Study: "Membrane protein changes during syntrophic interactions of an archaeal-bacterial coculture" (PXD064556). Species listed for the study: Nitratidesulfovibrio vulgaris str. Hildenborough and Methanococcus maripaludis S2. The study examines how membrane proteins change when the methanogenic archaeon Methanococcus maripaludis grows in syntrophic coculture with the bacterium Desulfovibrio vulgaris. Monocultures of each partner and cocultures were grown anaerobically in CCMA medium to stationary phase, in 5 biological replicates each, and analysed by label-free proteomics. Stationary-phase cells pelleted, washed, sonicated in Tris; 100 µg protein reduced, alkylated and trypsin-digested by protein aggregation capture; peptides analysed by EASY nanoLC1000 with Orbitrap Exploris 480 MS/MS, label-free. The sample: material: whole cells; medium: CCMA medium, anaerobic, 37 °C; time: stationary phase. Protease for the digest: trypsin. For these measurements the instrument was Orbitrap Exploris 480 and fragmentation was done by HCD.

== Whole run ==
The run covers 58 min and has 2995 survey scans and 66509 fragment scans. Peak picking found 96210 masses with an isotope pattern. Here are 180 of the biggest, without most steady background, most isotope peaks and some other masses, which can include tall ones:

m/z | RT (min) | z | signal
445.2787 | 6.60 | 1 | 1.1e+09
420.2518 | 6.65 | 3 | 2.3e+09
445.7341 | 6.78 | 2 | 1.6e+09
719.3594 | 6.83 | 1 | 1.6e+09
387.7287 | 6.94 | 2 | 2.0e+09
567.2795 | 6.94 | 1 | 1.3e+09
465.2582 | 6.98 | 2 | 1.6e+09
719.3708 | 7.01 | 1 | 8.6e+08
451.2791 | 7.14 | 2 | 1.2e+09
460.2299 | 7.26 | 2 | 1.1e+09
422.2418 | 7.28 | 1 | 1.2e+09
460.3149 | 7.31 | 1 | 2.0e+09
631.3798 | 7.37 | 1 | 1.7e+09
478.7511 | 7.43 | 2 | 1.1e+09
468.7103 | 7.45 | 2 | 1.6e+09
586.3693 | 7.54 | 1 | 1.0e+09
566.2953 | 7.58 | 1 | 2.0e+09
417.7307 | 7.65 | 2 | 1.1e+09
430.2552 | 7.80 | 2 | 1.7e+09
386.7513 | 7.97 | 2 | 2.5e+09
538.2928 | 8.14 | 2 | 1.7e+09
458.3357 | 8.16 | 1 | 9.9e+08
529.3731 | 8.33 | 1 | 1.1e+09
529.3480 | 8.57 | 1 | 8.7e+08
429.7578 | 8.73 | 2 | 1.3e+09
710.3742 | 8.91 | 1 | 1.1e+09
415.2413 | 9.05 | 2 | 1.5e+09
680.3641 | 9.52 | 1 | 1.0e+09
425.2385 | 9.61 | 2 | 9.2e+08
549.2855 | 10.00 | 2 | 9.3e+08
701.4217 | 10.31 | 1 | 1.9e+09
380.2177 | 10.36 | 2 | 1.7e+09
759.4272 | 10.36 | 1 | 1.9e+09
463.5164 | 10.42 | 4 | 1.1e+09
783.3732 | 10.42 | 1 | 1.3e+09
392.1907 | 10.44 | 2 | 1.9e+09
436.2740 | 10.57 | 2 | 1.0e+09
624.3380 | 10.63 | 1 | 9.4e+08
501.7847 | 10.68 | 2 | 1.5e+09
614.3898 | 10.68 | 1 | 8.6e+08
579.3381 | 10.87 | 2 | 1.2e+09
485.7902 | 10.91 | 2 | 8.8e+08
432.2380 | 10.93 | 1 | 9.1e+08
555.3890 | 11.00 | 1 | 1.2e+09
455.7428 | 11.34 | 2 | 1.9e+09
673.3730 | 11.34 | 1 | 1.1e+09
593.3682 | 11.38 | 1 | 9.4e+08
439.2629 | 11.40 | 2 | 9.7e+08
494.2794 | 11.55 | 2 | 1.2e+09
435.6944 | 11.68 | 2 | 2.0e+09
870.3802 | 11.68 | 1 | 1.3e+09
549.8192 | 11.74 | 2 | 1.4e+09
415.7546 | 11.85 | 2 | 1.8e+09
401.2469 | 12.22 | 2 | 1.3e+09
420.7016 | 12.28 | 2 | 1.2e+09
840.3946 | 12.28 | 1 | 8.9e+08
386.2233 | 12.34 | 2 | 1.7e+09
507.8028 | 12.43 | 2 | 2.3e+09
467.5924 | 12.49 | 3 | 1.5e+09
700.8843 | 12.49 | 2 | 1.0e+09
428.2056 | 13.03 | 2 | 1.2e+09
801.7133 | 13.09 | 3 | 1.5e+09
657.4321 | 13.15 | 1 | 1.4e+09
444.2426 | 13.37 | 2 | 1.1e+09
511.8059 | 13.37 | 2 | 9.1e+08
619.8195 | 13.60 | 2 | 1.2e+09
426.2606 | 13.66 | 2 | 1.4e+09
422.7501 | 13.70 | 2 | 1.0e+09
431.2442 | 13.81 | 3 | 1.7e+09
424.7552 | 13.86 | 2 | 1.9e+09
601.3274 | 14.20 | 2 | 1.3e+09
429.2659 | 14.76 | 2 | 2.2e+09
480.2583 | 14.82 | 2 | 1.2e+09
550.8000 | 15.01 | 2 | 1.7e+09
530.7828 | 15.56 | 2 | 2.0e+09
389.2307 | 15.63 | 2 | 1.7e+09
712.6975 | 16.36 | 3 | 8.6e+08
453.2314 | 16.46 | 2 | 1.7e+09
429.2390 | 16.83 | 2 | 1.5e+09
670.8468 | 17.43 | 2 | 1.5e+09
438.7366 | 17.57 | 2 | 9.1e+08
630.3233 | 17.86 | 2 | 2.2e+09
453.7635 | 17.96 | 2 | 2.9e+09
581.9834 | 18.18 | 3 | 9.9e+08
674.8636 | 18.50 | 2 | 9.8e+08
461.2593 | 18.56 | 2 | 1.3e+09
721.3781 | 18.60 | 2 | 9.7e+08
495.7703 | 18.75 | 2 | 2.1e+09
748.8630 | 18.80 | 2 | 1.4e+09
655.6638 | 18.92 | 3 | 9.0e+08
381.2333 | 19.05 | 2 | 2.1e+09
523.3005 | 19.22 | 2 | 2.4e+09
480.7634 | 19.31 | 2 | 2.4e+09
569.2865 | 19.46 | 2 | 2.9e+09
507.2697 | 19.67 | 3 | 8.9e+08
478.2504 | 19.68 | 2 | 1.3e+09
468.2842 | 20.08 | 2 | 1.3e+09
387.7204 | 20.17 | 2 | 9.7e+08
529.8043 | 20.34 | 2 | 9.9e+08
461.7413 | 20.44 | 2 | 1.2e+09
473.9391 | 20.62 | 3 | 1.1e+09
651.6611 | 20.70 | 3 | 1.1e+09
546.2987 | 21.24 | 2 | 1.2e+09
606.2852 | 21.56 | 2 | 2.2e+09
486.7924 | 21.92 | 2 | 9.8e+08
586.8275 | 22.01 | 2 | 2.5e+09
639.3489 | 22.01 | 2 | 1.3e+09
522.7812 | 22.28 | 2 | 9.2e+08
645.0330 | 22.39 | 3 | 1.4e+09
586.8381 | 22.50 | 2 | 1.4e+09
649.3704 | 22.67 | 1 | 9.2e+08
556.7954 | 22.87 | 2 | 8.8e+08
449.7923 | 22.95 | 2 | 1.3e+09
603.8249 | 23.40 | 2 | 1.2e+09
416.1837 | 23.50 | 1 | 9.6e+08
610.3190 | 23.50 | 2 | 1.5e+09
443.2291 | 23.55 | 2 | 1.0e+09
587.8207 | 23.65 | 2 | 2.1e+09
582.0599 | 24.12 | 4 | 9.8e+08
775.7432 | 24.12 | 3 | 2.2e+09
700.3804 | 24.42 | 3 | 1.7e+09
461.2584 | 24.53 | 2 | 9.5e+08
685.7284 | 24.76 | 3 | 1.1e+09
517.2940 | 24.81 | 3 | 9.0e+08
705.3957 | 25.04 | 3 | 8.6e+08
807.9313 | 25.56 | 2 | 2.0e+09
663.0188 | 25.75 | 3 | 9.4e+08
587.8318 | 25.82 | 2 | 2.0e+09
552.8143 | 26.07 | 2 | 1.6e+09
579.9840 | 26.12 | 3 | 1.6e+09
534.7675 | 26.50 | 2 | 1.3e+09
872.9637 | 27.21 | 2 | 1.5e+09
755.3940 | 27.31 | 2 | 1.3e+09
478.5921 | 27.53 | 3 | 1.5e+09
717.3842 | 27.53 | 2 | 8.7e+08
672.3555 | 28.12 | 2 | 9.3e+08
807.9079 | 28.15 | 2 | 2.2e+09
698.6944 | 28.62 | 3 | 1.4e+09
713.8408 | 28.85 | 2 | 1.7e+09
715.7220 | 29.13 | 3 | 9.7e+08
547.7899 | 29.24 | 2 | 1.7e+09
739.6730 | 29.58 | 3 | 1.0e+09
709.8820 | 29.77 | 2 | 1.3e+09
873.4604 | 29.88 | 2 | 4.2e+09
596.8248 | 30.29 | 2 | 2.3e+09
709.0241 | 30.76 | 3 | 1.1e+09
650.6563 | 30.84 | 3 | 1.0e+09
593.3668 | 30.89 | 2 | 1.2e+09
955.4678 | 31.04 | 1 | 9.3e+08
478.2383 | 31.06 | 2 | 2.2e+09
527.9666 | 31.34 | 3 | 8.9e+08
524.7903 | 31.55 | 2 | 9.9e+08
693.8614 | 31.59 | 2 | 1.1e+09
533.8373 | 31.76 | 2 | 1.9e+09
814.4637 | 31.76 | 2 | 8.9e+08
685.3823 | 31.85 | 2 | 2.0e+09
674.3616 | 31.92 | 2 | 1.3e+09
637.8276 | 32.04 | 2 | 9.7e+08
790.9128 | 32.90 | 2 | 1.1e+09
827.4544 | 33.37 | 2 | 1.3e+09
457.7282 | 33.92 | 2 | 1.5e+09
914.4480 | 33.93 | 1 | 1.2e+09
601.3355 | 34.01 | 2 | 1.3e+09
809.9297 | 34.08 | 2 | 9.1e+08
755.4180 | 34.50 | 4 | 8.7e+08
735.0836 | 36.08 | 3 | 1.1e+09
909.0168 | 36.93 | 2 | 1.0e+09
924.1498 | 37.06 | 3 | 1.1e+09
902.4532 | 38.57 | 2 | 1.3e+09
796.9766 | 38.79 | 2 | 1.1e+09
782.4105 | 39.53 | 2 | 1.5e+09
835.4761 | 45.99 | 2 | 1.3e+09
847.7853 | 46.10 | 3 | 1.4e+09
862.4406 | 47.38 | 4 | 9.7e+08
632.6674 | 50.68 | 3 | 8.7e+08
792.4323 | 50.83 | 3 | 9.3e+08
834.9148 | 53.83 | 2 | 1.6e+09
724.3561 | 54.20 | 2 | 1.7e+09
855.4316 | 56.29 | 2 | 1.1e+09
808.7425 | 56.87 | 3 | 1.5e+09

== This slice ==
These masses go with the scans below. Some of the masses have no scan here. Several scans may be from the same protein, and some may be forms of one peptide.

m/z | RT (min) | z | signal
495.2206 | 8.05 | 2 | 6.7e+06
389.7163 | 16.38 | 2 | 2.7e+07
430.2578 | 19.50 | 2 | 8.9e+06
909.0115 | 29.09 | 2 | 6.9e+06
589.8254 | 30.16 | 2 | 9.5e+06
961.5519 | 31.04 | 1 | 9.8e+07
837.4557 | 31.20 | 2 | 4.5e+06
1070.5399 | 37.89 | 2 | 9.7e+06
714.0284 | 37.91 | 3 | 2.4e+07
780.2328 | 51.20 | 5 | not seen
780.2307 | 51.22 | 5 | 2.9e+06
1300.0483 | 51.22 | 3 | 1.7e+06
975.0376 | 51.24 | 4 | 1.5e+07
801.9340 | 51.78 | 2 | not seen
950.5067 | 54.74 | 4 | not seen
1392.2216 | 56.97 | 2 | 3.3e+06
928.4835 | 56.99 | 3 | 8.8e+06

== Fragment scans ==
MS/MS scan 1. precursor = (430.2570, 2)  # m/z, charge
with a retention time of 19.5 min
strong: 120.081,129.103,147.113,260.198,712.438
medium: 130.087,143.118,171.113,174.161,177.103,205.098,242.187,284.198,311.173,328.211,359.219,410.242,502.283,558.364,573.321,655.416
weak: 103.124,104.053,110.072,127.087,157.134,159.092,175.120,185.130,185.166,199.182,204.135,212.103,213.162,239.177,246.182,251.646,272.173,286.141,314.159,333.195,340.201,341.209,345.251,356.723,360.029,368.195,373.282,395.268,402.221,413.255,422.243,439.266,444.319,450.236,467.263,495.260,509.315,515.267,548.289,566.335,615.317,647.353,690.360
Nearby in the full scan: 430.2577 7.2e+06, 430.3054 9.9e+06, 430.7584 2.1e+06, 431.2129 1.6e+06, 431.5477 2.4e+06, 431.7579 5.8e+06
Labelled peaks: 147.11: y1 +K, 246.18: y2 +V, 345.25: y3 +V, 444.32: y4 +V, 558.36: y5 +N, 655.42: y6 +P, 328.21: y6++, 712.44: y7 +G, 356.72: y7++, 205.10: b2 +FG, 515.27: b5 +PNV, 129.10: y1-H2O, 130.09: y1-NH3, 177.10: a2, 212.10: internal PN, 311.17: internal PNV, 368.20: internal GPNV, 410.24: internal PNVV, 120.08: imm. F
Leading candidate: FGPNVVVK
Estimated probability: 99%
Close rivals: -

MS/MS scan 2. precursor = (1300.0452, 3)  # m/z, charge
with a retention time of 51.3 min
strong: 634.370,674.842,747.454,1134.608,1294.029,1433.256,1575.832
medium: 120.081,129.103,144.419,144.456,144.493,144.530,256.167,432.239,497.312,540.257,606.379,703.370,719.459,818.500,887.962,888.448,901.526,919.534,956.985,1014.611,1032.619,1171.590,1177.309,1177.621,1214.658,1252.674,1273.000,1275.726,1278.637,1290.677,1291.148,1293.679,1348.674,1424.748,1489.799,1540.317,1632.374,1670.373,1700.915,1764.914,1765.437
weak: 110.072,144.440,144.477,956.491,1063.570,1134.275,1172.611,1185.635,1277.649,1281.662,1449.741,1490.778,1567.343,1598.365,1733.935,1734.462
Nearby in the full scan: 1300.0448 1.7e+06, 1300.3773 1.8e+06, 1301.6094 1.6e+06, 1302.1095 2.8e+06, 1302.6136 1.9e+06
Labelled peaks: 432.24: y3 +WAR, 703.37: y5 +RD, 1277.65: y11, 1348.67: y12 +A, 674.84: y12++, 887.96: y16++, 956.49: y17++ +H, 1433.26: y27++, 1489.80: y28++ +I, 1540.32: y29++ +T, 1575.83: y30++ +A, 1632.37: y31++ +I, 1700.92: y32++ +H, 1764.91: y34++ +GA, 1214.66: y35+++ +L, 256.17: b3 +AAL, 497.31: b6 +LGA, 634.37: b7 +H, 747.45: b8 +I, 818.50: b9 +A, 919.53: b10 +T, 1032.62: b11 +I, 1424.75: y27-NH3++, 1567.34: y30-NH3++, 901.53: b10-H2O, 1014.61: b11-H2O, 606.38: a7, 719.46: a8, 1293.68: parent-H2O+++, 1294.03: parent-NH3+++, 110.07: imm. H, 120.08: imm. F, 956.99: y17++ M+1
Leading candidate: AALLGAHIATIPFGVLGQLAAHPLTDAGLAAFDRDWAR with an M+1 precursor
Estimated probability: 90%
Close rivals: -

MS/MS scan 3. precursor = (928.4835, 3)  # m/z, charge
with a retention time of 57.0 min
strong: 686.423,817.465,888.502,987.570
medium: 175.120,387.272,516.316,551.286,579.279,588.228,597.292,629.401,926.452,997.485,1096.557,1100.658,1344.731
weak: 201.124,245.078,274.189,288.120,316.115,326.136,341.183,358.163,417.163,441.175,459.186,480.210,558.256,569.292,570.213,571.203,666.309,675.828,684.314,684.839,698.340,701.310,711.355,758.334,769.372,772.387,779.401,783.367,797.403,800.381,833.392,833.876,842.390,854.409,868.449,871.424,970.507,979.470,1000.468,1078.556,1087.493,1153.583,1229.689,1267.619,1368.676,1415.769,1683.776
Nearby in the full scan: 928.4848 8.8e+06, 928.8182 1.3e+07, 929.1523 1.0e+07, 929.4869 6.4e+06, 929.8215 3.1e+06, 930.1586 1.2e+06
Labelled peaks: 175.12: y1 +R, 274.19: y2 +V, 387.27: y3 +L, 516.32: y4 +E, 629.40: y5 +L, 686.42: y6 +G, 817.47: y7 +M, 888.50: y8 +A, 987.57: y9 +V, 1100.66: y10 +L, 1229.69: y11 +E, 1344.73: y12 +D, 1415.77: y13 +A, 597.29: b6, 797.40: b8 +SL, 926.45: b9 +E, 997.49: b10 +A, 1096.56: b11 +V, 1153.58: b12 +G, 1267.62: b13 +N, 1368.68: b14 +T, 1683.78: b17 +ADE, 326.14: b3-H2O, 480.21: b5-H2O, 579.28: b6-H2O, 666.31: b7-H2O, 779.40: b8-H2O, 979.47: b10-H2O, 1078.56: b11-H2O, 201.12: a2, 569.29: a6, 245.08: internal DE, 288.12: internal TAD, 316.12: internal ADE, 341.18: internal GPVS, 358.16: internal DEL, 417.16: internal TADE
Leading candidate: EVDGPVSLEAVGNTADELVAMGLELVR
Estimated probability: 99%
Close rivals: -

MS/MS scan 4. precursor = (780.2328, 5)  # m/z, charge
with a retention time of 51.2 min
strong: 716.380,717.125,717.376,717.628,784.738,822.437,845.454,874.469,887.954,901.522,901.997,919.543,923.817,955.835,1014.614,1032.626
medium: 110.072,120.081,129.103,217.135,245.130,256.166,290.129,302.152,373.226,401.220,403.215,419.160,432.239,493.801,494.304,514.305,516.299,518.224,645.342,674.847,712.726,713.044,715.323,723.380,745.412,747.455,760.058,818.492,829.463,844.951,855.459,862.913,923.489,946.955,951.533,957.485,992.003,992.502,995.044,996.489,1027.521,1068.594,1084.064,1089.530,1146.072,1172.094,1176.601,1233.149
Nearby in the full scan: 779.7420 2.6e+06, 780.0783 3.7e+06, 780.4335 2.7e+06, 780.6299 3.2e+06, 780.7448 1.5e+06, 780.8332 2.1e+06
Labelled peaks: 432.24: y3 +WAR, 674.85: y12++, 887.95: y16++, 992.00: y18++ +AH, 1027.52: y19++ +A, 1084.06: y20++ +L, 1176.60: y22++ +GQ, 784.74: y22+++, 1233.15: y23++ +L, 822.44: y23+++, 855.46: y24+++ +V, 874.47: y25+++ +G, 923.49: y26+++ +F, 955.84: y27+++ +P, 256.17: b3 +AAL, 747.46: b8, 818.49: b9 +A, 919.54: b10 +T, 1032.63: b11 +I, 1089.53: y9-H2O, 901.52: b10-H2O, 1014.61: b11-H2O, 217.14: internal PF-CO, 245.13: internal PF, 302.15: internal PFG, 401.22: internal PFGV, 514.31: internal PFGVL, 110.07: imm. H, 120.08: imm. F, 923.82: y26+++ M+1, 992.50: y18++ M+1
Leading candidate: AALLGAHIATIPFGVLGQLAAHPLTDAGLAAFDRDWAR
Estimated probability: 90%
Close rivals: -

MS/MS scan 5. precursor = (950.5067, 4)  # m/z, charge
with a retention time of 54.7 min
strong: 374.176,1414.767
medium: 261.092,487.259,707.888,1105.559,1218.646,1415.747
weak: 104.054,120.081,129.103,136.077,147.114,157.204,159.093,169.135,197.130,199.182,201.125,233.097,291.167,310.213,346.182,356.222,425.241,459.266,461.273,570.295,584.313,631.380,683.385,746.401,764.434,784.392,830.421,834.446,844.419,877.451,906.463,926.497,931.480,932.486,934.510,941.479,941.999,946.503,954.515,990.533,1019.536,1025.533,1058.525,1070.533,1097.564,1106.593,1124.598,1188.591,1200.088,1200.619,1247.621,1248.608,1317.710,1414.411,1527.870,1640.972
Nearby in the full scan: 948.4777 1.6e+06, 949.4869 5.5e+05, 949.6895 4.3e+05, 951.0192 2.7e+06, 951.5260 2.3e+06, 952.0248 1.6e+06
Labelled peaks: -
Leading candidate: no peptide assigned
A peptide near this m/z would explain some peaks: MEIIPVIDLMDGLAVSGK, charge 2, m/z 951.01; its peaks: 147.11: y1, 261.09: b2, 291.17: y3, 374.18: b3, 461.27: y5, 487.26: b4, 584.31: b5, 631.38: y7, 746.40: y8, 990.53: y10, 1105.56: y11, 1218.65: y12, 1317.71: y13, 1414.77: y14

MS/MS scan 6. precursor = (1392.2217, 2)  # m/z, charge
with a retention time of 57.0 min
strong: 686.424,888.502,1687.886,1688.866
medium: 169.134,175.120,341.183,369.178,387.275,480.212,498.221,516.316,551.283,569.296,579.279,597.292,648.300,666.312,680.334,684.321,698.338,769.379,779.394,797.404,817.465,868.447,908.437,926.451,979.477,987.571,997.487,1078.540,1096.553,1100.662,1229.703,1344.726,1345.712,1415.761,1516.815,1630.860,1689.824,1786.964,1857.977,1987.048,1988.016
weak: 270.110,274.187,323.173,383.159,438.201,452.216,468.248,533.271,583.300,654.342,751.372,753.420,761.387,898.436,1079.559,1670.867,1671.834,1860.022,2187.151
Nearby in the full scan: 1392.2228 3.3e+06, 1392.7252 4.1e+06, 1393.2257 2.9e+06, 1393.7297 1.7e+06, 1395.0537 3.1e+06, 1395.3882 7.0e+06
The same neutral mass as scan 3, at another charge and at about the same time. The peaks in common include that scan's y6, y7, y8, y9, y10, y11, y12 and y13.
Labelled peaks: 175.12: y1 +R, 274.19: y2 +V, 387.28: y3 +L, 516.32: y4 +E, 686.42: y6 +GL, 817.47: y7 +M, 888.50: y8 +A, 987.57: y9 +V, 1100.66: y10 +L, 1229.70: y11 +E, 1344.73: y12 +D, 1415.76: y13 +A, 1516.82: y14 +T, 1630.86: y15 +N, 1687.89: y16 +G, 1786.96: y17 +V, 1857.98: y18 +A, 1987.05: y19 +E, 2187.15: y21 +SL, 498.22: b5, 597.29: b6 +V, 684.32: b7 +S, 797.40: b8 +L, 926.45: b9 +E, 997.49: b10 +A, 1096.55: b11 +V, 1670.87: y16-NH3, 383.16: b4-H2O, 480.21: b5-H2O, 579.28: b6-H2O, 666.31: b7-H2O, 779.39: b8-H2O, 908.44: b9-H2O, 979.48: b10-H2O, 1078.54: b11-H2O, 569.30: a6, 270.11: internal DGP, 341.18: internal GPVS, 369.18: internal VDGP
Leading candidate: EVDGPVSLEAVGNTADELVAMGLELVR
Estimated probability: 99%
Close rivals: -

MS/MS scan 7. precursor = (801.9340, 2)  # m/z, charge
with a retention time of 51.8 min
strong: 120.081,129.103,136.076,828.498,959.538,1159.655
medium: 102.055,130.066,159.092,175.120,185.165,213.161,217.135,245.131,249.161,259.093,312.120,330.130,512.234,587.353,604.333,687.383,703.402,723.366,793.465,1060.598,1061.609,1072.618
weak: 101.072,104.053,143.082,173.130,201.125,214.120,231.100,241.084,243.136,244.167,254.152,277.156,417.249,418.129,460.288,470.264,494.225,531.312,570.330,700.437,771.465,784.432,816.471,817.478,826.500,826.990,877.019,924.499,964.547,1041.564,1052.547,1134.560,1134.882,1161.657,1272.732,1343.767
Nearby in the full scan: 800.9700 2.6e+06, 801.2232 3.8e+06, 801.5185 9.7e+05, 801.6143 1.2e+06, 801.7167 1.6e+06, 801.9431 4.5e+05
Labelled peaks: 175.12: y1 +R, 417.25: y3 +LE, 587.35: y5 +GL, 700.44: y6 +L, 771.47: y7 +A, 828.50: y8 +G, 959.54: y9 +M, 1072.62: y10 +I, 1159.66: y11 +S, 1272.73: y12 +L, 1343.77: y13 +A, 259.09: b2 +EE, 330.13: b3 +A, 570.33: y5-NH3, 241.08: b2-H2O, 312.12: b3-H2O, 512.23: b5-H2O, 102.06: a1, 231.10: a2, 104.05: imm. M
Leading candidate: EEALSIMGALGLLER with an M+1 precursor
Estimated probability: 99%
Close rivals: -

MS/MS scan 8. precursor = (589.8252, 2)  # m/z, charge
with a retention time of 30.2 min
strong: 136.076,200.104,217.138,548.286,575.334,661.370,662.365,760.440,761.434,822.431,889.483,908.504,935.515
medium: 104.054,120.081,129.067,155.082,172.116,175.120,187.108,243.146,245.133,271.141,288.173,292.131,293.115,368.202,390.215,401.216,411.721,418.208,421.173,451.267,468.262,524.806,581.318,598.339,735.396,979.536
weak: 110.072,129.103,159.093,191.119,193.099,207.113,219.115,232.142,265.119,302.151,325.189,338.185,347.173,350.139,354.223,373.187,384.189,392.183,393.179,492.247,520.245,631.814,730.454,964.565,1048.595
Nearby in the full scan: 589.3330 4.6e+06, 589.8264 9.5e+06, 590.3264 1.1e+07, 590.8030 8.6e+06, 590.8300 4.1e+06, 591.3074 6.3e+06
Labelled peaks: 175.12: y1 +R, 232.14: y2 +G, 575.33: y5 +PFV, 662.37: y6 +S, 761.43: y7 +V, 908.50: y8 +F, 979.54: y9 +A, 129.07: b2 +AG, 200.10: b3 +A, 271.14: b4 +A, 418.21: b5 +F, 243.15: a4, 390.22: a5, 347.17: internal GAAF, 120.08: imm. F
Leading candidate: AGAAFVSPFVGR
Estimated probability: 99%
Close rivals: -
Probable co-eluting peptide: AGYEVLFPER, charge 2, m/z 590.80; its peaks: 292.13: b3, 401.22: y3, 421.17: b4, 520.25: b5, 548.29: y4, 661.37: y5, 760.44: y6, 889.48: y7

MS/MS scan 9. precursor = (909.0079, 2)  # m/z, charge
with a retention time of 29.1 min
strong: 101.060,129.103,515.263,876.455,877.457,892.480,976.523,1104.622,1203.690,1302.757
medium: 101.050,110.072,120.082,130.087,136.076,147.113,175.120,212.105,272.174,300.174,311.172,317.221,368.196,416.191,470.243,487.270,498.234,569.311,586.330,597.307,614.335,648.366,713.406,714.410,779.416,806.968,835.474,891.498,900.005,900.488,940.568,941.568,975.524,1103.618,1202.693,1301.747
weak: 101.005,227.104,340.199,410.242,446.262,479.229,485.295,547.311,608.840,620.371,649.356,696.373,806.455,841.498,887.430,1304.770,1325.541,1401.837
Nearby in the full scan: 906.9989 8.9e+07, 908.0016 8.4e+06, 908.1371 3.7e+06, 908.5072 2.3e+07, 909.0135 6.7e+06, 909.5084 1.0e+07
Labelled peaks: 147.11: y1 +K, 317.22: y3 +GL, 446.26: y4 +E, 547.31: y5 +T, 648.37: y6 +T, 779.42: y7 +M, 876.46: y8 +P, 975.52: y9 +V, 1103.62: y10 +K, 1202.69: y11 +V, 1301.75: y12 +V, 806.46: y15++ +PNV, 416.19: b4, 515.26: b5 +V, 614.34: b6 +V, 713.41: b7 +V, 841.50: b8 +K, 940.57: b9 +V, 835.47: b16++, 129.10: y1-H2O, 130.09: y1-NH3, 498.23: b5-NH3, 597.31: b6-NH3, 696.37: b7-NH3, 487.27: a5, 900.01: parent-NH3++, 311.17: internal PNV, 368.20: internal GPNV, 410.24: internal PNVV, 120.08: imm. F, 714.41: b7 M+1, 877.46: y8 M+1, 941.57: b9 M+1, 976.52: y9 M+1, 1104.62: y10 M+1, 1203.69: y11 M+1, 1302.76: y12 M+1
Leading candidate: FGPNVVVKVPMTTEGLK with an M+1 precursor
Estimated probability: 99%
Close rivals: -

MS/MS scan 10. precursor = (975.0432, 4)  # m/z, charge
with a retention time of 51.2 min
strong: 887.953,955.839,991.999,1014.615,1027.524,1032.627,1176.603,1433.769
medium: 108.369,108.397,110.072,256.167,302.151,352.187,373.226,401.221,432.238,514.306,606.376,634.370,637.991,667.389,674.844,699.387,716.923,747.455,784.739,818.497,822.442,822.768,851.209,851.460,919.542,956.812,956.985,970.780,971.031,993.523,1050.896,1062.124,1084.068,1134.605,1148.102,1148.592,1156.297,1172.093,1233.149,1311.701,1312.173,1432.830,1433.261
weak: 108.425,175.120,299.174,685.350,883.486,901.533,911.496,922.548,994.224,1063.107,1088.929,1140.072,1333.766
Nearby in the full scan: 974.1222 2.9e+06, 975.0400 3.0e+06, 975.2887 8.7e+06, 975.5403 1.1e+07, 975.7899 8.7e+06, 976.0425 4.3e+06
The same neutral mass as scan 4, at another charge and at about the same time. The peaks in common include scan 4's y18++, y19++, y20++, y22++, y22+++, y23++, y23+++ and y27+++.
Labelled peaks: 175.12: y1 +R, 432.24: y3 +WA, 352.19: y5++ +RD, 674.84: y12++, 887.95: y16++, 637.99: y17+++ +H, 992.00: y18++ +A, 1027.52: y19++ +A, 685.35: y19+++, 1084.07: y20++ +L, 1148.10: y21++ +Q, 1176.60: y22++ +G, 784.74: y22+++, 1233.15: y23++ +L, 822.44: y23+++, 1433.26: y27++, 955.84: y27+++, 993.52: y28+++ +I, 1050.90: y30+++ +AT, 256.17: b3 +AAL, 634.37: b7, 747.46: b8 +I, 818.50: b9 +A, 919.54: b10 +T, 1032.63: b11 +I, 1333.77: b14 +PFG, 667.39: b14++, 1432.83: b15 +V, 716.92: b15++, 922.55: b19++, 1062.12: b22++ +AAH, 901.53: b10-H2O, 1014.62: b11-H2O, 606.38: a7, 970.78: parent-NH3++++, 299.17: internal LGQ, 302.15: internal PFG, 401.22: internal PFGV, 514.31: internal PFGVL, 110.07: imm. H, 971.03: parent-NH3++++ M+1, 1433.77: y27++ M+1
Leading candidate: AALLGAHIATIPFGVLGQLAAHPLTDAGLAAFDRDWAR
Estimated probability: 90%
Close rivals: -

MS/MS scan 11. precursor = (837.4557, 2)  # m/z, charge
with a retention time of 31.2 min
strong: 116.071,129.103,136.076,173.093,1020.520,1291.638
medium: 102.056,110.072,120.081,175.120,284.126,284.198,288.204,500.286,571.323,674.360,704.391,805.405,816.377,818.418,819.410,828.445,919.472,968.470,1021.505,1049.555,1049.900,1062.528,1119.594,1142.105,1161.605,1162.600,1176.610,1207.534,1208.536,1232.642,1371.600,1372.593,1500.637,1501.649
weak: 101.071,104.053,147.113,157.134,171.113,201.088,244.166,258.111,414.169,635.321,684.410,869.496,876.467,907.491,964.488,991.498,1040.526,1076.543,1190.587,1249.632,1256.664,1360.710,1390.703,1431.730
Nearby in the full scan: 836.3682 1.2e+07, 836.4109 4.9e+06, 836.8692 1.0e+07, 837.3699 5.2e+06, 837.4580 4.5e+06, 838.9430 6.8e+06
Labelled peaks: 175.12: y1 +R, 818.42: y7, 919.47: y8 +T, 1020.52: y9 +T, 1119.59: y10 +V, 1176.61: y11 +G, 1291.64: y12 +D, 1390.70: y13 +V, 171.11: b2 +LG, 284.20: b3 +L, 828.45: parent-H2O++, 104.05: imm. M
Leading candidate: LGLVDGVTTNPTLMSR
Estimated probability: 99%
Close rivals: -
Probable co-eluting peptide: AEGAQAVAHGATGKGNDQVRFELAVNALAPDLR, charge 4, m/z 837.44; its peaks: 201.09: b2, 258.11: b3, 288.20: y2, 500.29: y4, 571.32: y5, 684.41: y6, 1249.63: b14

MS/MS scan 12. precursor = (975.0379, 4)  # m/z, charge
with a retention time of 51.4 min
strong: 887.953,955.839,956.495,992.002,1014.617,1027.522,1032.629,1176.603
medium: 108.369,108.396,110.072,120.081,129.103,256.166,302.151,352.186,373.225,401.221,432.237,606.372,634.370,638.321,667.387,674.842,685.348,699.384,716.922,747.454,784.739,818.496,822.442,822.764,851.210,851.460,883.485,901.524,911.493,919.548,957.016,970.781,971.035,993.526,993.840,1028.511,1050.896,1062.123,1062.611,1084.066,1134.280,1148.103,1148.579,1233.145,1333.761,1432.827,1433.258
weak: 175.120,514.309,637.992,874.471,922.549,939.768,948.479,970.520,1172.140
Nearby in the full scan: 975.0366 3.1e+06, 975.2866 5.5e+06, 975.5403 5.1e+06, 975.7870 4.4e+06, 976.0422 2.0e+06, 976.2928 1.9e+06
Same neutral mass as scan 4, at another charge and at about the same time. Recurring here: scan 4's y19++, y20++, y22++, y22+++, y23++, y23+++, y25+++ and y27+++.
Labelled peaks: 175.12: y1 +R, 432.24: y3 +WA, 352.19: y5++ +RD, 674.84: y12++, 887.95: y16++, 956.50: y17++ +H, 637.99: y17+++, 992.00: y18++ +A, 1027.52: y19++ +A, 685.35: y19+++, 1084.07: y20++ +L, 1148.10: y21++ +Q, 1176.60: y22++ +G, 784.74: y22+++, 1233.15: y23++ +L, 822.44: y23+++, 874.47: y25+++ +GV, 1433.26: y27++ +PF, 955.84: y27+++, 993.53: y28+++ +I, 1050.90: y30+++ +AT, 1134.28: y32+++ +HI, 256.17: b3 +AAL, 634.37: b7, 747.45: b8 +I, 818.50: b9 +A, 919.55: b10 +T, 1032.63: b11 +I, 1333.76: b14 +PFG, 667.39: b14++, 1432.83: b15 +V, 716.92: b15++, 922.55: b19++, 1062.12: b22++ +AAH, 901.52: b10-H2O, 1014.62: b11-H2O, 606.37: a7, 970.52: parent-H2O++++, 970.78: parent-NH3++++, 302.15: internal PFG, 401.22: internal PFGV, 514.31: internal PFGVL, 110.07: imm. H, 120.08: imm. F, 638.32: y17+++ M+1, 971.04: parent-NH3++++ M+1
Leading candidate: AALLGAHIATIPFGVLGQLAAHPLTDAGLAAFDRDWAR
Estimated probability: 99%
Close rivals: -

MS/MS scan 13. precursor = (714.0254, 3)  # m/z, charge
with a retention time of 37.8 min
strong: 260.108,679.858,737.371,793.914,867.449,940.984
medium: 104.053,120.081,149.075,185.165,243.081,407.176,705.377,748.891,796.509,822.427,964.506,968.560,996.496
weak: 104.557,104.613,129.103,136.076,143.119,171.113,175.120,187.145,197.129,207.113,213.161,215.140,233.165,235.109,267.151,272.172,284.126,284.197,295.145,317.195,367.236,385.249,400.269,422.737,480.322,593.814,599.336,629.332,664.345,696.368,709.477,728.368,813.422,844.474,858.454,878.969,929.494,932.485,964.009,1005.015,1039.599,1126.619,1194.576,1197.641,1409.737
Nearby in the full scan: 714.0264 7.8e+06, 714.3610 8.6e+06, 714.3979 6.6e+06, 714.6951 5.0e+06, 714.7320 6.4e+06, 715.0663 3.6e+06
Labelled peaks: 175.12: y1 +R, 317.20: y3 +AA, 844.47: y7, 422.74: y7++, 593.81: y10++ +NLD, 629.33: y11++ +A, 679.86: y12++ +T, 737.37: y13++ +D, 793.91: y14++ +I, 867.45: y15++ +F, 940.98: y16++ +F, 1005.02: y17++ +Q, 260.11: b2 +MQ, 407.18: b3 +F, 728.37: y13-H2O++, 996.50: y17-NH3++, 243.08: b2-NH3, 267.15: internal FF-CO, 295.15: internal FF, 104.05: imm. M, 120.08: imm. F
Leading candidate: MQFFIDTANLDEIREAAR
Estimated probability: 99%
Close rivals: -
Probable co-eluting peptide: GLLTLFSPDASAGDSPLVKPR, charge 3, m/z 714.40; its peaks: 171.11: b2, 272.17: y2, 284.20: b3, 385.25: b4, 400.27: y3, 709.48: y6, 796.51: y7, 968.56: y9, 1039.60: y10, 1126.62: y11, 1409.74: y14

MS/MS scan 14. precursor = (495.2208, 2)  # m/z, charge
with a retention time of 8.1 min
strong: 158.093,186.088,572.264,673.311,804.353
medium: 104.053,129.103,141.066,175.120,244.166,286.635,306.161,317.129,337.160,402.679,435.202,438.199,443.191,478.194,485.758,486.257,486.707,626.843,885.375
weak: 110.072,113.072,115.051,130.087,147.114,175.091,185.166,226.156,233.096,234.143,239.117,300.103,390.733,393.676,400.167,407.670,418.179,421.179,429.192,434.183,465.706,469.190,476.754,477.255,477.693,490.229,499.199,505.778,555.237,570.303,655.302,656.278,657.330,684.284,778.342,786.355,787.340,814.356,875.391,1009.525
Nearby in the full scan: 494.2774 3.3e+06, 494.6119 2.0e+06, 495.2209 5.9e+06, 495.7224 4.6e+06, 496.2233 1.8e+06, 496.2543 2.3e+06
Labelled peaks: 175.12: y1 +R, 306.16: y2 +M, 435.20: y3 +E, 572.26: y4 +H, 286.64: y4++, 673.31: y5 +T, 337.16: y5++, 804.35: y6 +M, 402.68: y6++, 875.39: y7 +A, 438.20: y7++, 186.09: b2 +NA, 317.13: b3 +M, 418.18: b4 +T, 555.24: b5 +H, 684.28: b6 +E, 655.30: y5-H2O, 393.68: y6-H2O++, 429.19: y7-H2O++, 300.10: b3-NH3, 400.17: b4-H2O, 158.09: a2, 486.71: parent-NH3++, 233.10: internal MT, 239.12: internal TH, 499.20: internal MTHE, 104.05: imm. M, 110.07: imm. H
Leading candidate: NAMTHEMR
Estimated probability: 99%
Close rivals: -

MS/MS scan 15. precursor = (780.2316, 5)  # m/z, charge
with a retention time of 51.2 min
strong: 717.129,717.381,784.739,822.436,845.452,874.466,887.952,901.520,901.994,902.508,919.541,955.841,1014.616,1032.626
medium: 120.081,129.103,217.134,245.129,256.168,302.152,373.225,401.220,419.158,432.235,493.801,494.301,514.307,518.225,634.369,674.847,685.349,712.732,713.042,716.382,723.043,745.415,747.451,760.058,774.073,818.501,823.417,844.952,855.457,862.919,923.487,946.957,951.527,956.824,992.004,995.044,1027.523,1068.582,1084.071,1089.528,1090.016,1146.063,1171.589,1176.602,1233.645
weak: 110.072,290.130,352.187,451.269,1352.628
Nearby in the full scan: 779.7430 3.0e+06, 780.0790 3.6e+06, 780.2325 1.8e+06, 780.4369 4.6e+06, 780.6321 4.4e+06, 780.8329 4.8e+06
Same neutral mass as scan 12, in a different charge state and at about the same time. Recurring here: that scan's y19++, y19+++, y20++, y22++, y22+++, y23+++, y25+++ and y27+++.
Labelled peaks: 432.24: y3 +WAR, 352.19: y5++ +RD, 674.85: y12++, 887.95: y16++, 992.00: y18++ +AH, 1027.52: y19++ +A, 685.35: y19+++, 1084.07: y20++ +L, 723.04: y20+++, 1176.60: y22++ +GQ, 784.74: y22+++, 822.44: y23+++ +L, 855.46: y24+++ +V, 874.47: y25+++ +G, 923.49: y26+++ +F, 955.84: y27+++ +P, 256.17: b3 +AAL, 634.37: b7, 747.45: b8 +I, 818.50: b9 +A, 919.54: b10 +T, 1032.63: b11 +I, 1089.53: y9-H2O, 901.52: b10-H2O, 451.27: b10-H2O++, 1014.62: b11-H2O, 217.13: internal PF-CO, 245.13: internal PF, 302.15: internal PFG, 401.22: internal PFGV, 514.31: internal PFGVL, 110.07: imm. H, 120.08: imm. F
Leading candidate: AALLGAHIATIPFGVLGQLAAHPLTDAGLAAFDRDWAR
Estimated probability: 90%
Close rivals: -

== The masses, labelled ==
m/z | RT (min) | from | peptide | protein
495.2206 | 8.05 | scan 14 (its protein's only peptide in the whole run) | NAMTHEMR | Uncharacterized protein (Q72G21) (rests on one peptide)
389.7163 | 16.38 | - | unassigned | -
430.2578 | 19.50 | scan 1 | FGPNVVVK | Transaldolase, putative (Q72BH8)
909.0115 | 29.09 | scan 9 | FGPNVVVKVPMTTEGLK with an M+1 precursor | Transaldolase, putative (Q72BH8)
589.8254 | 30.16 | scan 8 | AGAAFVSPFVGR | Transaldolase, putative (Q72BH8)
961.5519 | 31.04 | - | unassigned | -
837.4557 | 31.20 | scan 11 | LGLVDGVTTNPTLMSR | Transaldolase, putative (Q72BH8)
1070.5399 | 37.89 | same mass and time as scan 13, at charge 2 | MQFFIDTANLDEIREAAR | Transaldolase, putative (Q72BH8)
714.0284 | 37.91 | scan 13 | MQFFIDTANLDEIREAAR | Transaldolase, putative (Q72BH8)
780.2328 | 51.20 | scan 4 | AALLGAHIATIPFGVLGQLAAHPLTDAGLAAFDRDWAR | Transaldolase, putative (Q72BH8)
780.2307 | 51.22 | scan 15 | AALLGAHIATIPFGVLGQLAAHPLTDAGLAAFDRDWAR | Transaldolase, putative (Q72BH8)
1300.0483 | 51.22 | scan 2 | AALLGAHIATIPFGVLGQLAAHPLTDAGLAAFDRDWAR with an M+1 precursor | Transaldolase, putative (Q72BH8)
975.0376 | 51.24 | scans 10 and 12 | AALLGAHIATIPFGVLGQLAAHPLTDAGLAAFDRDWAR | Transaldolase, putative (Q72BH8)
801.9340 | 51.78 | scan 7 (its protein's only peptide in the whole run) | EEALSIMGALGLLER with an M+1 precursor | Uncharacterized protein (Q72G21) (rests on one peptide)
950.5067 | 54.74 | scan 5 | unassigned | -
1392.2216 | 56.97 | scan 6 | EVDGPVSLEAVGNTADELVAMGLELVR | Transaldolase, putative (Q72BH8)
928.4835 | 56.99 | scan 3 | EVDGPVSLEAVGNTADELVAMGLELVR | Transaldolase, putative (Q72BH8)

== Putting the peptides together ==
- Scans 1, 2, 3, 4, 6, 8, 9, 10, 11, 12, 13 and 15: 7 peptides of Transaldolase, putative (DVU_1658, Q72BH8, Nitratidesulfovibrio vulgaris). These scans cover residues 1-34, 49-92, 121-132 and 174-211 of its 215 residues.
- Scans 7 and 14: 2 peptides of Uncharacterized protein (DVU_0040, Q72G21, Nitratidesulfovibrio vulgaris). These scans cover residues 16-30 and 140-147 of its 204 residues.